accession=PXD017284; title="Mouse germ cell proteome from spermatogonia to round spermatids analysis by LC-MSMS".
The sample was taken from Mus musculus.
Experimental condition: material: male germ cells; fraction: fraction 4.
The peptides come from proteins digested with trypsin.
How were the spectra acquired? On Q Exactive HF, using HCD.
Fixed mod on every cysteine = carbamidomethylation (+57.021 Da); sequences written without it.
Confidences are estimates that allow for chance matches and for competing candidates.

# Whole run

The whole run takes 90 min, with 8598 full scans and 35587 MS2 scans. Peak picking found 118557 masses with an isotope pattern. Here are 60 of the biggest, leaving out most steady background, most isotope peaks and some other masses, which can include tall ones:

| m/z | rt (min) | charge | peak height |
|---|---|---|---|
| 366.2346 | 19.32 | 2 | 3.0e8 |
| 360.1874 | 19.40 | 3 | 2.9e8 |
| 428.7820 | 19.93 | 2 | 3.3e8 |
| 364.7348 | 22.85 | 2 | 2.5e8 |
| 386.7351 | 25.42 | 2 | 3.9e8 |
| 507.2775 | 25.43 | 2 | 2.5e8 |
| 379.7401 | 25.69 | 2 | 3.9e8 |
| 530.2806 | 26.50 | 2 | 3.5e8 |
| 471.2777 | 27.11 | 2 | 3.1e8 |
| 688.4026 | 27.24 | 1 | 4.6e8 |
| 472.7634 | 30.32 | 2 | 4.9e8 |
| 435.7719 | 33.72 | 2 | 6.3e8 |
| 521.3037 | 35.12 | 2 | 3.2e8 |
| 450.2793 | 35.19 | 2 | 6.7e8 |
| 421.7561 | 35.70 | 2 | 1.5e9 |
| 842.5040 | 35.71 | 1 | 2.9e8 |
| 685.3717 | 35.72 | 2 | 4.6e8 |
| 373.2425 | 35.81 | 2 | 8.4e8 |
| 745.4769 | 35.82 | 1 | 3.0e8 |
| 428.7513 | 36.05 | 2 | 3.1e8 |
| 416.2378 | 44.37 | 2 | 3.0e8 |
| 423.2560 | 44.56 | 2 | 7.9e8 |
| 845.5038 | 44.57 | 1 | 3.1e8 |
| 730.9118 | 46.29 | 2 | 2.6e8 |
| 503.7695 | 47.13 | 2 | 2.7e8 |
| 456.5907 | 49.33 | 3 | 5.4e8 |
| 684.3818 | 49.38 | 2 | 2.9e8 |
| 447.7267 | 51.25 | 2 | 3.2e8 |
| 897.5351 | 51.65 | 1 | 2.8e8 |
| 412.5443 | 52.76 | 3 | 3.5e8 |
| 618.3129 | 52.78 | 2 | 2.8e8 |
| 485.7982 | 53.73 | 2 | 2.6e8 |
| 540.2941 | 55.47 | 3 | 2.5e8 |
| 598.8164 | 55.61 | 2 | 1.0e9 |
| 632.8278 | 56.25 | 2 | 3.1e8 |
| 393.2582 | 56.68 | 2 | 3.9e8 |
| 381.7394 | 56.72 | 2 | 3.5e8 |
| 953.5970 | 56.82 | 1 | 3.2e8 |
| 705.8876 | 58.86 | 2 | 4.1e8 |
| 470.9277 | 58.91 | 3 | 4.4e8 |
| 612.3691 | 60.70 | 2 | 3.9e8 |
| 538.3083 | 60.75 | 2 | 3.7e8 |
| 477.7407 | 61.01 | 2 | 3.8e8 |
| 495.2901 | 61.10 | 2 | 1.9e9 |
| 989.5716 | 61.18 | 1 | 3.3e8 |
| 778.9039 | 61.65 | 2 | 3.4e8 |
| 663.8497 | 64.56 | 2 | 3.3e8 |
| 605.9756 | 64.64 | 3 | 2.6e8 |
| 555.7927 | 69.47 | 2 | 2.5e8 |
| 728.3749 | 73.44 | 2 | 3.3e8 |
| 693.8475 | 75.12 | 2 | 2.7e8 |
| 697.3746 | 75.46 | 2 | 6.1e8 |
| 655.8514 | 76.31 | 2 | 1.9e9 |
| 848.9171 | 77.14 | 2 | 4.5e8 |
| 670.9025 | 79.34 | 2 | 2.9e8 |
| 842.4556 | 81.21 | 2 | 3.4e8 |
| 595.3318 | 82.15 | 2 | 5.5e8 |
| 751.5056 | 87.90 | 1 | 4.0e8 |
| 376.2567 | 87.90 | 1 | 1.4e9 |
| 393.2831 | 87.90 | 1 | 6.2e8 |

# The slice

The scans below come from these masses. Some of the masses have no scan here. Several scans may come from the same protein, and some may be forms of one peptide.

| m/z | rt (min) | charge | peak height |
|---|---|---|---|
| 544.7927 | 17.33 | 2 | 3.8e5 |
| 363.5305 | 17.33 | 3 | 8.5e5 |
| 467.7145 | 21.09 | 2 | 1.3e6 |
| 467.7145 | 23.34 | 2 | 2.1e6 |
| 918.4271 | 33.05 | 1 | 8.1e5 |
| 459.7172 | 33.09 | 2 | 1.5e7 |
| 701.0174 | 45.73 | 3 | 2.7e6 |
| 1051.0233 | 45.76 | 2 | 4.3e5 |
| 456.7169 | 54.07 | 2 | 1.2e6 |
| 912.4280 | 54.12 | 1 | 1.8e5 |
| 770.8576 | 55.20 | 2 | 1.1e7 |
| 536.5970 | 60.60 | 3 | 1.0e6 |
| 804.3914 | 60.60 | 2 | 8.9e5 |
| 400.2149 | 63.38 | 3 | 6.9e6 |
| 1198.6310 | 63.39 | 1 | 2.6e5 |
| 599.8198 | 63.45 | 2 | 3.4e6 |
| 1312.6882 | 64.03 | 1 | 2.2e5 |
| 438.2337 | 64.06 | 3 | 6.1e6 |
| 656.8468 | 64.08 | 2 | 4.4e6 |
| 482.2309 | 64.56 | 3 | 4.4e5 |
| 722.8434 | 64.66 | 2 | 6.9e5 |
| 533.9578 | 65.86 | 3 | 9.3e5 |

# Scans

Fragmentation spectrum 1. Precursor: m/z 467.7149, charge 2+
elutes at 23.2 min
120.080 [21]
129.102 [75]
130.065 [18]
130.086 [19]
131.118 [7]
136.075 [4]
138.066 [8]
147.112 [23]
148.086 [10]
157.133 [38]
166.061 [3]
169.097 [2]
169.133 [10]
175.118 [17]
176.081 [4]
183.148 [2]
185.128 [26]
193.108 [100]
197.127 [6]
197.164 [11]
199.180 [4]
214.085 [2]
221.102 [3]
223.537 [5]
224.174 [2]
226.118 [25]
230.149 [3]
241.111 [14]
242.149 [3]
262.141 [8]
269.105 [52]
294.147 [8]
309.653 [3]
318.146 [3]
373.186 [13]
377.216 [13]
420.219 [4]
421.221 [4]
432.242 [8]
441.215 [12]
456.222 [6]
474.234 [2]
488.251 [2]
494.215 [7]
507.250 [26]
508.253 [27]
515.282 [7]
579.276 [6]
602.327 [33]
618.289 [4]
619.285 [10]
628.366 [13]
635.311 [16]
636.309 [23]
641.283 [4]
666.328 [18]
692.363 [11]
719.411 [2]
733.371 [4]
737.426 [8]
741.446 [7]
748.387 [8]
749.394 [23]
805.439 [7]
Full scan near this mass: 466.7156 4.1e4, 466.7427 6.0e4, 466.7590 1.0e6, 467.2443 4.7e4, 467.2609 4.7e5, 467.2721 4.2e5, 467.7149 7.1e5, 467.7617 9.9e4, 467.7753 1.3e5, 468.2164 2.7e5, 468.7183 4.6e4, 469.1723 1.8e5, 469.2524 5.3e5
Peptide matches:
1. HMPQFM[+15.9949]K - 0.99
From: Oligoribonuclease, mitochondrial (Rexo2, Q9D8S4)
Annotation:
120.080 [21] "immonium F"
129.102 [75] "y1-H2O"
130.065 [18] "?"
130.086 [19] "y1-NH3"
131.118 [7] "?"
136.075 [4] "?"
138.066 [8] "?"
147.112 [23] "y1"
148.086 [10] "?"
157.133 [38] "?"
166.061 [3] "?"
169.097 [2] "?"
169.133 [10] "?"
175.118 [17] "?"
176.081 [4] "?"
183.148 [2] "?"
185.128 [26] "?"
193.108 [100] "?"
197.127 [6] "?"
197.164 [11] "?"
199.180 [4] "?"
214.085 [2] "?"
221.102 [3] "?"
223.537 [5] "?"
224.174 [2] "?"
226.118 [25] "?"
230.149 [3] "y2-CH4SO"
241.111 [14] "a2"
242.149 [3] "?"
262.141 [8] "?"
269.105 [52] "b2"
294.147 [8] "y2"
309.653 [3] "?"
318.146 [3] "?"
373.186 [13] "int. PQF"
377.216 [13] "y3-CH4SO"
420.219 [4] "?"
421.221 [4] "?"
432.242 [8] "?"
441.215 [12] "y3"
456.222 [6] "?"
474.234 [2] "?"
488.251 [2] "?"
494.215 [7] "b4"
507.250 [26] "?"
508.253 [27] "?"
515.282 [7] "?"
579.276 [6] "?"
602.327 [33] "y5-CH4SO"
618.289 [4] "?"
619.285 [10] "?"
628.366 [13] "?"
635.311 [16] "?"
636.309 [23] "?"
641.283 [4] "b5"
666.328 [18] "y5"
692.363 [11] "?"
719.411 [2] "?"
733.371 [4] "y6-CH4SO"
737.426 [8] "?"
741.446 [7] "?"
748.387 [8] "?"
749.394 [23] "?"
805.439 [7] "?"
Looks chimeric with: ALLQSSASR, 2+, precursor 466.76. Ions: y1 175.118, b2 185.128, y4 420.219, y5 507.250, y6 635.311, y7 748.387

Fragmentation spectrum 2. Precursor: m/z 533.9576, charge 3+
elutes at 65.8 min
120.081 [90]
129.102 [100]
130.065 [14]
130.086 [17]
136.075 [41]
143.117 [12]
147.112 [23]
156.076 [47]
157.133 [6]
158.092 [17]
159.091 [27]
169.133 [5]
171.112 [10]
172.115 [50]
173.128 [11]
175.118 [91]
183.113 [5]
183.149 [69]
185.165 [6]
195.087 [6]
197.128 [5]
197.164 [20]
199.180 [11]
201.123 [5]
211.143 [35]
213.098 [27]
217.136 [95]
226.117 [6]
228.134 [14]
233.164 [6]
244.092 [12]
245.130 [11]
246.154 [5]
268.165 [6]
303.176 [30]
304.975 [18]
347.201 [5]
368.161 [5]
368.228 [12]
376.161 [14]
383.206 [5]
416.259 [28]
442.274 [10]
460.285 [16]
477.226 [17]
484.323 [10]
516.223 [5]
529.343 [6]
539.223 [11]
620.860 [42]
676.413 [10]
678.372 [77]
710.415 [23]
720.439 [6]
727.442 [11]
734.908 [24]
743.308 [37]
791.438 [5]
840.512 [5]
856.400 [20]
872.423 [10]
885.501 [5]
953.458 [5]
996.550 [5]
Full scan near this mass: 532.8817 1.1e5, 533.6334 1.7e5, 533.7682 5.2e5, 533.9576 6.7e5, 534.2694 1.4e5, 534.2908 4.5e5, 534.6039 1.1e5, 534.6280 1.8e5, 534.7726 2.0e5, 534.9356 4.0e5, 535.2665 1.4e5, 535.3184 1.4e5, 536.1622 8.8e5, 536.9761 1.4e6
Peptide matches:
1. KIEEIKDFLLTAR and an aluminium ion in place of three protons (+23.958 Da), position not fixed by the fragments - 0.75
From: Large ribosomal subunit protein eL38 (Rpl38, Q9JJI8), if the peptide is right
Annotation:
120.081 [90] "immonium F"
129.102 [100] "?"
130.065 [14] "?"
130.086 [17] "?"
136.075 [41] "?"
143.117 [12] "?"
147.112 [23] "?"
156.076 [47] "?"
157.133 [6] "?"
158.092 [17] "y1-NH3"
159.091 [27] "?"
169.133 [5] "?"
171.112 [10] "?"
172.115 [50] "?"
173.128 [11] "?"
175.118 [91] "y1"
183.113 [5] "?"
183.149 [69] "?"
185.165 [6] "?"
195.087 [6] "?"
197.128 [5] "?"
197.164 [20] "?"
199.180 [11] "?"
201.123 [5] "?"
211.143 [35] "?"
213.098 [27] "?"
217.136 [95] "?"
226.117 [6] "?"
228.134 [14] "?"
233.164 [6] "?"
244.092 [12] "?"
245.130 [11] "?"
246.154 [5] "y2"
268.165 [6] "?"
303.176 [30] "?"
304.975 [18] "?"
347.201 [5] "y3"
368.161 [5] "?"
368.228 [12] "?"
376.161 [14] "?"
383.206 [5] "b6^2"
416.259 [28] "?"
442.274 [10] "y4-H2O"
460.285 [16] "y4"
477.226 [17] "?"
484.323 [10] "?"
516.223 [5] "?"
529.343 [6] "?"
539.223 [11] "?"
620.860 [42] "?"
676.413 [10] "?"
678.372 [77] "?"
710.415 [23] "?"
720.439 [6] "y6"
727.442 [11] "?"
734.908 [24] "?"
743.308 [37] "?"
791.438 [5] "?"
840.512 [5] "?"
856.400 [20] "?"
872.423 [10] "?"
885.501 [5] "?"
953.458 [5] "?"
996.550 [5] "?"

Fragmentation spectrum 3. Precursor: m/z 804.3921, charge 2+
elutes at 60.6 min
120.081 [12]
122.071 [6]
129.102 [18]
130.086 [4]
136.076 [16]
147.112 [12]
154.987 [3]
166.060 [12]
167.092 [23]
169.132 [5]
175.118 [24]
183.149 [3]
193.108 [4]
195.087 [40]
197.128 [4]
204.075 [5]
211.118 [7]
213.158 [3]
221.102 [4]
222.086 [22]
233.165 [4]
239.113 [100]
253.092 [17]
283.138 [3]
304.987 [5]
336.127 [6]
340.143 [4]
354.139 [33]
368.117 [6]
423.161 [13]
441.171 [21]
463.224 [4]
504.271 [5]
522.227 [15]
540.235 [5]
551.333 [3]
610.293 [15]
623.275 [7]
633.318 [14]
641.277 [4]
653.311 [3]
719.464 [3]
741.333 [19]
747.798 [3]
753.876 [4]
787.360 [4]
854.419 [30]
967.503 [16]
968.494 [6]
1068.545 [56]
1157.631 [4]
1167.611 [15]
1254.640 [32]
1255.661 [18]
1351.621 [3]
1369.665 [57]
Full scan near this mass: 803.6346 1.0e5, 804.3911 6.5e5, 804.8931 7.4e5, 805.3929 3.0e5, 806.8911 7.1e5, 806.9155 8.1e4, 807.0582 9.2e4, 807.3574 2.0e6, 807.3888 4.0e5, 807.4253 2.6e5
Peptide matches:
1. THDSVTILMFNSSR - 0.99
From: Uridine diphosphate glucose pyrophosphatase NUDT14 (Nudt14, Q9D142)
Annotation:
120.081 [12] "immonium F"
122.071 [6] "?"
129.102 [18] "?"
130.086 [4] "?"
136.076 [16] "?"
147.112 [12] "?"
154.987 [3] "?"
166.060 [12] "?"
167.092 [23] "?"
169.132 [5] "?"
175.118 [24] "y1"
183.149 [3] "?"
193.108 [4] "?"
195.087 [40] "?"
197.128 [4] "?"
204.075 [5] "?"
211.118 [7] "a2"
213.158 [3] "?"
221.102 [4] "b2-H2O"
222.086 [22] "?"
233.165 [4] "?"
239.113 [100] "b2"
253.092 [17] "int. HD"
283.138 [3] "?"
304.987 [5] "?"
336.127 [6] "b3-H2O"
340.143 [4] "?"
354.139 [33] "b3"
368.117 [6] "?"
423.161 [13] "b4-H2O"
441.171 [21] "b4"
463.224 [4] "y4"
504.271 [5] "?"
522.227 [15] "b5-H2O"
540.235 [5] "b5"
551.333 [3] "?"
610.293 [15] "y5"
623.275 [7] "b6-H2O"
633.318 [14] "?"
641.277 [4] "b6"
653.311 [3] "?"
719.464 [3] "?"
741.333 [19] "y6"
747.798 [3] "?"
753.876 [4] "y13^2"
787.360 [4] "?"
854.419 [30] "y7"
967.503 [16] "y8"
968.494 [6] "?"
1068.545 [56] "y9"
1157.631 [4] "?"
1167.611 [15] "y10"
1254.640 [32] "y11"
1255.661 [18] "?"
1351.621 [3] "?"
1369.665 [57] "y12"

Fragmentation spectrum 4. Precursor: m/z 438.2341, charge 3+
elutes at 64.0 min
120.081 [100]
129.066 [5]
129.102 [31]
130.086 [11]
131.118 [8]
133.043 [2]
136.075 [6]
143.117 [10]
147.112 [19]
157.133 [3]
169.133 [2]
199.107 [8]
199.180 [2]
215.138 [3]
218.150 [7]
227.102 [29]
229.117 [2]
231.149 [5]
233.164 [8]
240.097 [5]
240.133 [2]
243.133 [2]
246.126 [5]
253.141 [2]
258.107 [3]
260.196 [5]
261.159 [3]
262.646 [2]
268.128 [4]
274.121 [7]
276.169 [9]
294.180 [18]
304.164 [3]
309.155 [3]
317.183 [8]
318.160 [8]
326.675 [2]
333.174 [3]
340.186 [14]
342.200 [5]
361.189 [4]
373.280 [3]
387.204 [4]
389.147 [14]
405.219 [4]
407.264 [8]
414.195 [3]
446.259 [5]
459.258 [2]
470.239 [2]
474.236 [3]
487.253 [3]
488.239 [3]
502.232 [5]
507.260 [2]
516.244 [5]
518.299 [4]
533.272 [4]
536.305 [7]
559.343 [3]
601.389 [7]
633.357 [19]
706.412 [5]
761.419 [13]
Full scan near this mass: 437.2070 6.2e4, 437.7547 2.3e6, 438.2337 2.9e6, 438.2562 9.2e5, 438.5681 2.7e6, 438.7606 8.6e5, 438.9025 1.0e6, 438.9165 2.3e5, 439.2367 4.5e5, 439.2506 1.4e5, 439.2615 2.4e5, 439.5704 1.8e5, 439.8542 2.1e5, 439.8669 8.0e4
Peptide matches:
1. FKEQFPEIFK - 0.99
From: MCG1035416 (mCG_1035416, A0ABJ3HKR0)
Annotation:
120.081 [100] "immonium F"
129.066 [5] "?"
129.102 [31] "y1-H2O"
130.086 [11] "y1-NH3"
131.118 [8] "?"
133.043 [2] "?"
136.075 [6] "?"
143.117 [10] "?"
147.112 [19] "y1"
157.133 [3] "?"
169.133 [2] "?"
199.107 [8] "int. PE-CO"
199.180 [2] "?"
215.138 [3] "int. EI-CO"
218.150 [7] "?"
227.102 [29] "int. PE"
229.117 [2] "?"
231.149 [5] "?"
233.164 [8] "int. IF-CO"
240.097 [5] "int. EQ-H2O"
240.133 [2] "?"
243.133 [2] "int. EI"
246.126 [5] "?"
253.141 [2] "?"
258.107 [3] "int. EQ"
260.196 [5] "?"
261.159 [3] "int. IF"
262.646 [2] "?"
268.128 [4] "?"
274.121 [7] "?"
276.169 [9] "b2"
294.180 [18] "y2"
304.164 [3] "?"
309.155 [3] "?"
317.183 [8] "y5^2"
318.160 [8] "?"
326.675 [2] "?"
333.174 [3] "?"
340.186 [14] "int. PEI"
342.200 [5] "?"
361.189 [4] "?"
373.280 [3] "?"
387.204 [4] "b3-H2O"
389.147 [14] "?"
405.219 [4] "?"
407.264 [8] "y3"
414.195 [3] "?"
446.259 [5] "?"
459.258 [2] "?"
470.239 [2] "?"
474.236 [3] "?"
487.253 [3] "int. FPEI"
488.239 [3] "?"
502.232 [5] "?"
507.260 [2] "?"
516.244 [5] "b4-NH3"
518.299 [4] "y4-H2O"
533.272 [4] "b4"
536.305 [7] "y4"
559.343 [3] "?"
601.389 [7] "?"
633.357 [19] "y5"
706.412 [5] "?"
761.419 [13] "?"
Looks chimeric with: ICLDILK, 2+, precursor 437.75. Ions: y2 260.196, b2 274.121, y3 373.280, b4 502.232, y5 601.389, y6 761.419

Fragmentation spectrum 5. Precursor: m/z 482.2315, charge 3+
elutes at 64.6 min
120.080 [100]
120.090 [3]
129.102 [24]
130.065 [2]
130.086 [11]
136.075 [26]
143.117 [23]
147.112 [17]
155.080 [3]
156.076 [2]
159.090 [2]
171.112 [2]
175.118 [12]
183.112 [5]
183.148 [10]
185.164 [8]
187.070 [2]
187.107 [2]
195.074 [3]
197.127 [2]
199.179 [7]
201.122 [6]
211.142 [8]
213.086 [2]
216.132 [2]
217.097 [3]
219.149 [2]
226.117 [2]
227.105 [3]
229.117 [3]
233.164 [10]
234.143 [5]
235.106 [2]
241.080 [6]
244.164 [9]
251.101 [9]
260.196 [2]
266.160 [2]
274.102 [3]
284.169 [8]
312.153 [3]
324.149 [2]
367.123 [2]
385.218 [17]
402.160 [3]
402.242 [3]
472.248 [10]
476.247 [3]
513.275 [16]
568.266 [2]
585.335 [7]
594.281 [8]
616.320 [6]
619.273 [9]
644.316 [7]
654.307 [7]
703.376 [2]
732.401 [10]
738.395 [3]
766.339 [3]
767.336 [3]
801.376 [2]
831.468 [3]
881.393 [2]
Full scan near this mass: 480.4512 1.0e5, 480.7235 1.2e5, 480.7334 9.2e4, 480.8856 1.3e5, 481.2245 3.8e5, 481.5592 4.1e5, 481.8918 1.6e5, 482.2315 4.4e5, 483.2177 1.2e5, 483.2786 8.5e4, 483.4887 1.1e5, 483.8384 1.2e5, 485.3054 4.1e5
Peptide matches:
1. RLDQMFSDAFSK - 0.99
From: Tubulin epsilon chain (Tube1, Q9D6T1)
Annotation:
120.080 [100] "immonium F"
120.090 [3] "?"
129.102 [24] "y1-H2O"
130.065 [2] "?"
130.086 [11] "y1-NH3"
136.075 [26] "?"
143.117 [23] "?"
147.112 [17] "y1"
155.080 [3] "?"
156.076 [2] "?"
159.090 [2] "?"
171.112 [2] "?"
175.118 [12] "?"
183.112 [5] "?"
183.148 [10] "?"
185.164 [8] "?"
187.070 [2] "?"
187.107 [2] "?"
195.074 [3] "?"
197.127 [2] "?"
199.179 [7] "?"
201.122 [6] "?"
211.142 [8] "?"
213.086 [2] "?"
216.132 [2] "y2-H2O"
217.097 [3] "?"
219.149 [2] "?"
226.117 [2] "?"
227.105 [3] "?"
229.117 [3] "?"
233.164 [10] "?"
234.143 [5] "y2"
235.106 [2] "?"
241.080 [6] "?"
244.164 [9] "?"
251.101 [9] "?"
260.196 [2] "?"
266.160 [2] "?"
274.102 [3] "int. SDA"
284.169 [8] "?"
312.153 [3] "?"
324.149 [2] "?"
367.123 [2] "?"
385.218 [17] "b3"
402.160 [3] "?"
402.242 [3] "?"
472.248 [10] "?"
476.247 [3] "?"
513.275 [16] "b4"
568.266 [2] "?"
585.335 [7] "?"
594.281 [8] "?"
616.320 [6] "a5"
619.273 [9] "?"
644.316 [7] "b5"
654.307 [7] "y6"
703.376 [2] "?"
732.401 [10] "?"
738.395 [3] "?"
766.339 [3] "?"
767.336 [3] "?"
801.376 [2] "y7"
831.468 [3] "?"
881.393 [2] "?"

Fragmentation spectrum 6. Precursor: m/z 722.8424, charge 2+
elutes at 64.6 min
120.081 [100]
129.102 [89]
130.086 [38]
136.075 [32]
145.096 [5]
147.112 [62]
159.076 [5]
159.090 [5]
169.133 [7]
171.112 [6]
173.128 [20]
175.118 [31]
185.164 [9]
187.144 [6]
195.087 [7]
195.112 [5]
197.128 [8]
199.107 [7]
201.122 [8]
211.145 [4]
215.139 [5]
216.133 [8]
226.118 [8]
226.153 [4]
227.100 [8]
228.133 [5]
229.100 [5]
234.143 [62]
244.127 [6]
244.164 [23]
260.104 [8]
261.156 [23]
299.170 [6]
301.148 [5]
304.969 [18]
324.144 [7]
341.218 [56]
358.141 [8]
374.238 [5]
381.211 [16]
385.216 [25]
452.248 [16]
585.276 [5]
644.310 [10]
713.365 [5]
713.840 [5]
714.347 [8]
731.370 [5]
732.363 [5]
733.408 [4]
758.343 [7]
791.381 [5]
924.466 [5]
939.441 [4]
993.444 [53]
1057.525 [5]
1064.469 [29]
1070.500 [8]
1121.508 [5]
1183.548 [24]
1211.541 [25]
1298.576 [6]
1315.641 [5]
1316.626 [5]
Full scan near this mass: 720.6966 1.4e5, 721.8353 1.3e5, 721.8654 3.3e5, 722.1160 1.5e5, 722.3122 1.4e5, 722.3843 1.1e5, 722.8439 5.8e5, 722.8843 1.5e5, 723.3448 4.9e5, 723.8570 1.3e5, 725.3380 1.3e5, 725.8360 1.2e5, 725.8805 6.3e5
The same neutral mass as scan 5, at another charge and at about the same time. Shared peaks include scan 5's b3, b5, y1 and y2.
Peptide matches:
1. RLDQMFSDAFSK - 0.99
From: Tubulin epsilon chain (Tube1, Q9D6T1)
Annotation:
120.081 [100] "immonium F"
129.102 [89] "y1-H2O"
130.086 [38] "y1-NH3"
136.075 [32] "?"
145.096 [5] "?"
147.112 [62] "y1"
159.076 [5] "?"
159.090 [5] "?"
169.133 [7] "?"
171.112 [6] "?"
173.128 [20] "?"
175.118 [31] "?"
185.164 [9] "?"
187.144 [6] "?"
195.087 [7] "?"
195.112 [5] "?"
197.128 [8] "?"
199.107 [7] "?"
201.122 [8] "?"
211.145 [4] "?"
215.139 [5] "?"
216.133 [8] "y2-H2O"
226.118 [8] "?"
226.153 [4] "?"
227.100 [8] "?"
228.133 [5] "?"
229.100 [5] "?"
234.143 [62] "y2"
244.127 [6] "?"
244.164 [23] "?"
260.104 [8] "int. QM"
261.156 [23] "?"
299.170 [6] "?"
301.148 [5] "?"
304.969 [18] "?"
324.144 [7] "?"
341.218 [56] "?"
358.141 [8] "?"
374.238 [5] "?"
381.211 [16] "y3"
385.216 [25] "b3"
452.248 [16] "y4"
585.276 [5] "?"
644.310 [10] "b5"
713.365 [5] "?"
713.840 [5] "prec-H2O^2"
714.347 [8] "?"
731.370 [5] "?"
732.363 [5] "?"
733.408 [4] "?"
758.343 [7] "?"
791.381 [5] "b6"
924.466 [5] "?"
939.441 [4] "?"
993.444 [53] "b8"
1057.525 [5] "?"
1064.469 [29] "b9"
1070.500 [8] "?"
1121.508 [5] "?"
1183.548 [24] "a10"
1211.541 [25] "b10"
1298.576 [6] "b11"
1315.641 [5] "?"
1316.626 [5] "?"

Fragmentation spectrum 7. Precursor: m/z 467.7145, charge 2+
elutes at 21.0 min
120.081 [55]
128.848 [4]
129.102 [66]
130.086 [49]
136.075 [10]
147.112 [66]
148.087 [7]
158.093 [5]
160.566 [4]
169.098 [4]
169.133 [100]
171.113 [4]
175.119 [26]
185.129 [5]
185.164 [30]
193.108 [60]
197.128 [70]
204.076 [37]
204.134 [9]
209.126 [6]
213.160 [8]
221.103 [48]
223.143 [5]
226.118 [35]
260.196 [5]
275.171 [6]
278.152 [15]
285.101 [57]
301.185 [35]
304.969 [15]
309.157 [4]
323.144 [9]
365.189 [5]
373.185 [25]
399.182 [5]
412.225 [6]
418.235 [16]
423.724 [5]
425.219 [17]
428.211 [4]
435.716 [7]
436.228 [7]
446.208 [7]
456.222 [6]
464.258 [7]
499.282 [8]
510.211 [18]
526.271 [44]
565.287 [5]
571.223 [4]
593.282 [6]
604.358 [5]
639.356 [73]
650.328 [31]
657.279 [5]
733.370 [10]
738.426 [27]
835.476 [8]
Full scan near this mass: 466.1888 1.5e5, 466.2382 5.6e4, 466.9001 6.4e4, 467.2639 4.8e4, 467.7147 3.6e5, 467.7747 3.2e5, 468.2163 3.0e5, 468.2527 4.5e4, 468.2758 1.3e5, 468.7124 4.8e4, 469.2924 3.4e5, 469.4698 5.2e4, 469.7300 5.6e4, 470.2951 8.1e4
Peptide matches:
1. HM[+15.9949]PQFMK - 0.99
From: Oligoribonuclease, mitochondrial (Rexo2, Q9D8S4)
Annotation:
120.081 [55] "immonium F"
128.848 [4] "?"
129.102 [66] "y1-H2O"
130.086 [49] "y1-NH3"
136.075 [10] "?"
147.112 [66] "y1"
148.087 [7] "?"
158.093 [5] "?"
160.566 [4] "?"
169.098 [4] "?"
169.133 [100] "?"
171.113 [4] "?"
175.119 [26] "?"
185.129 [5] "?"
185.164 [30] "?"
193.108 [60] "?"
197.128 [70] "?"
204.076 [37] "?"
204.134 [9] "?"
209.126 [6] "?"
213.160 [8] "?"
221.103 [48] "b2-CH4SO"
223.143 [5] "?"
226.118 [35] "?"
260.196 [5] "?"
275.171 [6] "?"
278.152 [15] "y2"
285.101 [57] "b2"
301.185 [35] "?"
304.969 [15] "?"
309.157 [4] "?"
323.144 [9] "?"
365.189 [5] "?"
373.185 [25] "int. PQF"
399.182 [5] "y6^2"
412.225 [6] "?"
418.235 [16] "?"
423.724 [5] "?"
425.219 [17] "y3"
428.211 [4] "?"
435.716 [7] "prec-CH4SO^2"
436.228 [7] "?"
446.208 [7] "?"
456.222 [6] "?"
464.258 [7] "?"
499.282 [8] "?"
510.211 [18] "b4"
526.271 [44] "?"
565.287 [5] "?"
571.223 [4] "?"
593.282 [6] "b5-CH4SO"
604.358 [5] "?"
639.356 [73] "?"
650.328 [31] "y5"
657.279 [5] "b5"
733.370 [10] "y6-CH4SO"
738.426 [27] "?"
835.476 [8] "?"

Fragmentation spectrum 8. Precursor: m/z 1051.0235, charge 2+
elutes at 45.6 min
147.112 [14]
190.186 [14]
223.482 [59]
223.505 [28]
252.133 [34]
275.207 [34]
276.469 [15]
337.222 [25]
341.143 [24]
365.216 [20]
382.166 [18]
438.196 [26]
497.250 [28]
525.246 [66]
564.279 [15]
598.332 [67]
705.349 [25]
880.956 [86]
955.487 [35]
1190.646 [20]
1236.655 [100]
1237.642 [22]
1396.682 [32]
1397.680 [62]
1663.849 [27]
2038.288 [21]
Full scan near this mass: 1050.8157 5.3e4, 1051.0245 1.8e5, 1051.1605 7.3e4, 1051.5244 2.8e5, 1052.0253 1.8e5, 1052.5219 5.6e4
Peptide matches:
1. [-17.0265]-QQTPPGLCPLAGNSVHADKK - 0.90
From: Oligoribonuclease, mitochondrial (Rexo2, Q9D8S4)
Annotation:
147.112 [14] "y1"
190.186 [14] "?"
223.482 [59] "?"
223.505 [28] "?"
252.133 [34] "int. PPG"
275.207 [34] "y2"
276.469 [15] "?"
337.222 [25] "?"
341.143 [24] "b3"
365.216 [20] "int. PPGL"
382.166 [18] "?"
438.196 [26] "b4"
497.250 [28] "?"
525.246 [66] "int. PPGLC"
564.279 [15] "?"
598.332 [67] "y5"
705.349 [25] "b7"
880.956 [86] "y17^2"
955.487 [35] "y9"
1190.646 [20] "?"
1236.655 [100] "y12"
1237.642 [22] "?"
1396.682 [32] "y13"
1397.680 [62] "?"
1663.849 [27] "y16"
2038.288 [21] "?"

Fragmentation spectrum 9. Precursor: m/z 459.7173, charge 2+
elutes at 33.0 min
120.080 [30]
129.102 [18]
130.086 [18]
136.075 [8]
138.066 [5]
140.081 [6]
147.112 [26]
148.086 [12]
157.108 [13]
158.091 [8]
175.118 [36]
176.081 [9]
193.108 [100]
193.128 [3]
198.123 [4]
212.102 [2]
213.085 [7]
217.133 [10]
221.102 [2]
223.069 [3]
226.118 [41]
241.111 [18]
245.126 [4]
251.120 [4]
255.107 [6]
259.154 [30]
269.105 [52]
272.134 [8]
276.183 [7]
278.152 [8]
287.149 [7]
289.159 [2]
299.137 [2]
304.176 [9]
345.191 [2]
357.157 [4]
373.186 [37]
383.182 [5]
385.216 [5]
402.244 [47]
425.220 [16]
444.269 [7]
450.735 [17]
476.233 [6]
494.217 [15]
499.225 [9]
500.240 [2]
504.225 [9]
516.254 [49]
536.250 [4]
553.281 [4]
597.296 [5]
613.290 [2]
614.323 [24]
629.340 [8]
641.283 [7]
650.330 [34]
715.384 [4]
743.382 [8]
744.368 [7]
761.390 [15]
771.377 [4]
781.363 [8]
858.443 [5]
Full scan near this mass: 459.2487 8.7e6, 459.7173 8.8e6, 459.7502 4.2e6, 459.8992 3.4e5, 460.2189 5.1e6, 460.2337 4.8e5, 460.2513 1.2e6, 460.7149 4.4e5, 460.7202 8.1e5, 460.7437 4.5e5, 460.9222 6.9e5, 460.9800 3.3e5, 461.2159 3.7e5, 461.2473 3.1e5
Relative to scan 7, this peptide measures about 15.99 Da lighter. Recurring here: that scan's y1, y2, y3 and y5. Shifted by that mass: scan 7's b2 to 269.105, b4 to 494.217, b5 to 641.283.
Peptide matches:
1. HMPQFMK - 0.99
From: Oligoribonuclease, mitochondrial (Rexo2, Q9D8S4)
Annotation:
120.080 [30] "immonium F"
129.102 [18] "y1-H2O"
130.086 [18] "y1-NH3"
136.075 [8] "?"
138.066 [5] "?"
140.081 [6] "?"
147.112 [26] "y1"
148.086 [12] "?"
157.108 [13] "?"
158.091 [8] "?"
175.118 [36] "?"
176.081 [9] "?"
193.108 [100] "?"
193.128 [3] "?"
198.123 [4] "?"
212.102 [2] "?"
213.085 [7] "?"
217.133 [10] "?"
221.102 [2] "?"
223.069 [3] "?"
226.118 [41] "?"
241.111 [18] "a2"
245.126 [4] "?"
251.120 [4] "?"
255.107 [6] "?"
259.154 [30] "?"
269.105 [52] "b2"
272.134 [8] "?"
276.183 [7] "?"
278.152 [8] "y2"
287.149 [7] "?"
289.159 [2] "?"
299.137 [2] "?"
304.176 [9] "?"
345.191 [2] "?"
357.157 [4] "int. MPQ"
373.186 [37] "int. PQF"
383.182 [5] "?"
385.216 [5] "?"
402.244 [47] "?"
425.220 [16] "y3"
444.269 [7] "?"
450.735 [17] "?"
476.233 [6] "?"
494.217 [15] "b4"
499.225 [9] "?"
500.240 [2] "?"
504.225 [9] "int. MPQF"
516.254 [49] "?"
536.250 [4] "y4-NH3"
553.281 [4] "y4"
597.296 [5] "?"
613.290 [2] "a5"
614.323 [24] "?"
629.340 [8] "?"
641.283 [7] "b5"
650.330 [34] "y5"
715.384 [4] "?"
743.382 [8] "?"
744.368 [7] "?"
761.390 [15] "?"
771.377 [4] "?"
781.363 [8] "y6"
858.443 [5] "?"
Looks chimeric with: RFPDLNR, 2+, precursor 459.25. Ions: y1 175.118, y2 289.159, b2 304.176, y3 402.244, b4 516.254, y5 614.323, b5 629.340, b6 743.382, y6 761.390

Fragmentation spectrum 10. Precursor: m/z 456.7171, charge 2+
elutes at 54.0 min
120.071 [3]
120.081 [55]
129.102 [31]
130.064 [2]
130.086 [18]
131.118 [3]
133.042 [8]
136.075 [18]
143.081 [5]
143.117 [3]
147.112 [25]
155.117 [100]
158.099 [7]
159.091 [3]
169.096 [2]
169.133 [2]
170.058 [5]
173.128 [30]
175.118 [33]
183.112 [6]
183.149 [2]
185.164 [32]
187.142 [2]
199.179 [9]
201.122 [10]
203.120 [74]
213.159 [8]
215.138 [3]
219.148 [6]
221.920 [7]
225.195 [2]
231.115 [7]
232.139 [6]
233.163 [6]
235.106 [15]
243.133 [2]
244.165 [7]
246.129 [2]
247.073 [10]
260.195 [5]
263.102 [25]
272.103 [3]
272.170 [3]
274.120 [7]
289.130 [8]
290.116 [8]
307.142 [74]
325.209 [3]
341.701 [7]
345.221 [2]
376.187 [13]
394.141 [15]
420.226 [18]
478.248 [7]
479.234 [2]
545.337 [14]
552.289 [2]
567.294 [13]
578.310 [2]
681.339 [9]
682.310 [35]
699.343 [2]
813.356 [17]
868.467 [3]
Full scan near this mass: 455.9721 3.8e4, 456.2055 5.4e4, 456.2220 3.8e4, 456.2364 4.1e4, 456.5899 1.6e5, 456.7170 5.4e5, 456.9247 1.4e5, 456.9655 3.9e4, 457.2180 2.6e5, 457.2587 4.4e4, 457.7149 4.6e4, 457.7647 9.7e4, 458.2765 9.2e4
Peptide matches:
1. VMDFLCK - 0.99
From: MCG1035416 (mCG_1035416, A0ABJ3HKR0)
Annotation:
120.071 [3] "?"
120.081 [55] "immonium F"
129.102 [31] "y1-H2O"
130.064 [2] "?"
130.086 [18] "y1-NH3"
131.118 [3] "?"
133.042 [8] "immonium C(cam)"
136.075 [18] "?"
143.081 [5] "?"
143.117 [3] "?"
147.112 [25] "y1"
155.117 [100] "?"
158.099 [7] "?"
159.091 [3] "?"
169.096 [2] "?"
169.133 [2] "?"
170.058 [5] "?"
173.128 [30] "?"
175.118 [33] "?"
183.112 [6] "?"
183.149 [2] "?"
185.164 [32] "?"
187.142 [2] "?"
199.179 [9] "?"
201.122 [10] "?"
203.120 [74] "a2"
213.159 [8] "?"
215.138 [3] "?"
219.148 [6] "?"
221.920 [7] "?"
225.195 [2] "?"
231.115 [7] "b2"
232.139 [6] "?"
233.163 [6] "?"
235.106 [15] "?"
243.133 [2] "?"
244.165 [7] "?"
246.129 [2] "?"
247.073 [10] "?"
260.195 [5] "?"
263.102 [25] "?"
272.103 [3] "?"
272.170 [3] "?"
274.120 [7] "?"
289.130 [8] "y2-H2O"
290.116 [8] "y2-NH3"
307.142 [74] "y2"
325.209 [3] "?"
341.701 [7] "?"
345.221 [2] "?"
376.187 [13] "int. DFL"
394.141 [15] "int. MDF"
420.226 [18] "y3"
478.248 [7] "?"
479.234 [2] "?"
545.337 [14] "?"
552.289 [2] "?"
567.294 [13] "y4"
578.310 [2] "?"
681.339 [9] "?"
682.310 [35] "?"
699.343 [2] "?"
813.356 [17] "y6"
868.467 [3] "?"

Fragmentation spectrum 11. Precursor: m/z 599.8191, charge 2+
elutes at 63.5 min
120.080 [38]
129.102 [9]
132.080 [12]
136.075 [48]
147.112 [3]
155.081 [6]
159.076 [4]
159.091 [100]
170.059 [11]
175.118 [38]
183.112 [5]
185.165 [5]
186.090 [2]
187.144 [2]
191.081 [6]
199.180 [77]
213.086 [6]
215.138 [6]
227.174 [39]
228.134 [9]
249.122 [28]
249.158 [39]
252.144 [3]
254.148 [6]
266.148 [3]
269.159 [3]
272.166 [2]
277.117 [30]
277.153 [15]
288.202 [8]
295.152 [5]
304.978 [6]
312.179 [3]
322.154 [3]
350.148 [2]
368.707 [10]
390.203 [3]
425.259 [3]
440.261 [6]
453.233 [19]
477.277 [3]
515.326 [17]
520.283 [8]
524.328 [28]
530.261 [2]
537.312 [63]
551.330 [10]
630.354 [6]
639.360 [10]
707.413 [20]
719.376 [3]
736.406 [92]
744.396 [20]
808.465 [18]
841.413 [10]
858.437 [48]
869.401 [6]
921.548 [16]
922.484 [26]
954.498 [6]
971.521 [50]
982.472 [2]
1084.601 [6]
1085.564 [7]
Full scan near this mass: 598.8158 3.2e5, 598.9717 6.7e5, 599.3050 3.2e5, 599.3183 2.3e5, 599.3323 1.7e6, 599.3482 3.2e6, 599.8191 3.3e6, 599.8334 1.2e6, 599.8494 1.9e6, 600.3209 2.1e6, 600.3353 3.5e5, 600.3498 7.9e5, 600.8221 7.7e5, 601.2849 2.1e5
Peptide matches:
1. IYWPDVIHR - 0.99
From: Ribonuclease T2-B (Rnaset2b, C0HKG6)
Annotation:
120.080 [38] "?"
129.102 [9] "?"
132.080 [12] "?"
136.075 [48] "immonium Y"
147.112 [3] "?"
155.081 [6] "?"
159.076 [4] "?"
159.091 [100] "immonium W"
170.059 [11] "?"
175.118 [38] "y1"
183.112 [5] "?"
185.165 [5] "?"
186.090 [2] "?"
187.144 [2] "?"
191.081 [6] "?"
199.180 [77] "?"
213.086 [6] "int. PD"
215.138 [6] "?"
227.174 [39] "?"
228.134 [9] "?"
249.122 [28] "?"
249.158 [39] "a2"
252.144 [3] "?"
254.148 [6] "?"
266.148 [3] "?"
269.159 [3] "?"
272.166 [2] "?"
277.117 [30] "?"
277.153 [15] "b2"
288.202 [8] "?"
295.152 [5] "y2-NH3"
304.978 [6] "?"
312.179 [3] "y2"
322.154 [3] "int. YW-CO"
350.148 [2] "int. YW"
368.707 [10] "y6^2"
390.203 [3] "?"
425.259 [3] "y3"
440.261 [6] "?"
453.233 [19] "y7-NH3^2"
477.277 [3] "?"
515.326 [17] "?"
520.283 [8] "?"
524.328 [28] "y4"
530.261 [2] "?"
537.312 [63] "?"
551.330 [10] "?"
630.354 [6] "?"
639.360 [10] "y5"
707.413 [20] "?"
719.376 [3] "y6-NH3"
736.406 [92] "y6"
744.396 [20] "?"
808.465 [18] "?"
841.413 [10] "?"
858.437 [48] "?"
869.401 [6] "?"
921.548 [16] "?"
922.484 [26] "y7"
954.498 [6] "?"
971.521 [50] "?"
982.472 [2] "?"
1084.601 [6] "?"
1085.564 [7] "?"

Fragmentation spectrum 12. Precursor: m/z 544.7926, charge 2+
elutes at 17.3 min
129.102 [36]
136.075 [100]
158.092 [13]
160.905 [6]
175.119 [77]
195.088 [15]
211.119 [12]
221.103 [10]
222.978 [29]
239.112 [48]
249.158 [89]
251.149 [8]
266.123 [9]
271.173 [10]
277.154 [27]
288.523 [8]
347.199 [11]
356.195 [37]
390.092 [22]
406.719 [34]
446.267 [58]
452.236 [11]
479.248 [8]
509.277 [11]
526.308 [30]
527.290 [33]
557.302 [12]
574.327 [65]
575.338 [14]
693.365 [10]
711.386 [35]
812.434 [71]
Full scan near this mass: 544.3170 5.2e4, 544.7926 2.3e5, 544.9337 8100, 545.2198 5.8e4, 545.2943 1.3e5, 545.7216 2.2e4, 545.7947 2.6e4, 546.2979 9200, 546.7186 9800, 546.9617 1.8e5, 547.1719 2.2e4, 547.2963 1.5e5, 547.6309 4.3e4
Peptide matches:
1. LYTHQVATR - 0.99
From: Cyclin-dependent kinase 20 (Cdk20, Q9JHU3)
Annotation:
129.102 [36] "?"
136.075 [100] "immonium Y"
158.092 [13] "y1-NH3"
160.905 [6] "?"
175.119 [77] "y1"
195.088 [15] "?"
211.119 [12] "int. TH-CO"
221.103 [10] "int. TH-H2O"
222.978 [29] "?"
239.112 [48] "int. TH"
249.158 [89] "a2"
251.149 [8] "?"
266.123 [9] "int. HQ"
271.173 [10] "?"
277.154 [27] "b2"
288.523 [8] "?"
347.199 [11] "y3"
356.195 [37] "y6^2"
390.092 [22] "?"
406.719 [34] "y7^2"
446.267 [58] "y4"
452.236 [11] "?"
479.248 [8] "y8-H2O^2"
509.277 [11] "?"
526.308 [30] "?"
527.290 [33] "?"
557.302 [12] "y5-NH3"
574.327 [65] "y5"
575.338 [14] "?"
693.365 [10] "y6-H2O"
711.386 [35] "y6"
812.434 [71] "y7"

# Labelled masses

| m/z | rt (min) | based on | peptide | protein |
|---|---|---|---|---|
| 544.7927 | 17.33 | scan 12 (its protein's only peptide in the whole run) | LYTHQVATR | Cdk20 (rests on one peptide) |
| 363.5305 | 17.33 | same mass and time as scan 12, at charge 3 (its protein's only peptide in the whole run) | LYTHQVATR | Cdk20 (rests on one peptide) |
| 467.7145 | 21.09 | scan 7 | HM[+15.9949]PQFMK | Rexo2 |
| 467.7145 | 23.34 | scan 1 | HMPQFM[+15.9949]K | Rexo2 |
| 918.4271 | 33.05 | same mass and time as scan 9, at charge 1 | HMPQFMK | Rexo2 |
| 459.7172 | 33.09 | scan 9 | HMPQFMK | Rexo2 |
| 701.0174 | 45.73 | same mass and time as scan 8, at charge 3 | [-17.0265]-QQTPPGLCPLAGNSVHADKK | Rexo2 |
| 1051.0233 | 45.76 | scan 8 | [-17.0265]-QQTPPGLCPLAGNSVHADKK | Rexo2 |
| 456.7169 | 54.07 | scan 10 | VMDFLCK | MCG1035416 (A0ABJ3HKR0) |
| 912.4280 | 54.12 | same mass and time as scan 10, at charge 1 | VMDFLCK | MCG1035416 (A0ABJ3HKR0) |
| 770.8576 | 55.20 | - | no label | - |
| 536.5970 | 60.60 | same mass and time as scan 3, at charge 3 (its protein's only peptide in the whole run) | THDSVTILMFNSSR | Nudt14 (rests on one peptide) |
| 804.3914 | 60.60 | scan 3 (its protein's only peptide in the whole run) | THDSVTILMFNSSR | Nudt14 (rests on one peptide) |
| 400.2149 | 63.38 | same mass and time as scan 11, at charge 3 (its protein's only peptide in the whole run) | IYWPDVIHR | Rnaset2b (rests on one peptide) |
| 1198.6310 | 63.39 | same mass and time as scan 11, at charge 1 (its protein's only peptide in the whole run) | IYWPDVIHR | Rnaset2b (rests on one peptide) |
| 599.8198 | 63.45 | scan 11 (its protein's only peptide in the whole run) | IYWPDVIHR | Rnaset2b (rests on one peptide) |
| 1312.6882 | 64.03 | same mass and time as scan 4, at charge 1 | FKEQFPEIFK | MCG1035416 (A0ABJ3HKR0) |
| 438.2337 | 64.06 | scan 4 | FKEQFPEIFK | MCG1035416 (A0ABJ3HKR0) |
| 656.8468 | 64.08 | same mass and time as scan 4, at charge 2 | FKEQFPEIFK | MCG1035416 (A0ABJ3HKR0) |
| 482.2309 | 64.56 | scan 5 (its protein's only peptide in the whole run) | RLDQMFSDAFSK | Tube1 (rests on one peptide) |
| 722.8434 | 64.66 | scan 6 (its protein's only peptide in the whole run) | RLDQMFSDAFSK | Tube1 (rests on one peptide) |
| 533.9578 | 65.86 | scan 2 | KIEEIKDFLLTAR plus an aluminium ion in place of three protons (+23.958 Da), site not determined (uncertain) | Rpl38, if the peptide is right |

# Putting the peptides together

- Scans 1, 7, 8 and 9: 2 peptides of Oligoribonuclease, mitochondrial (Rexo2, Q9D8S4). These scans cover residues 130-149 and 154-160 of its 237 residues.
- Scans 4 and 10: 2 peptides of MCG1035416 (mCG_1035416, A0ABJ3HKR0). These scans cover residues 140-149 and 283-289 of its 340 residues.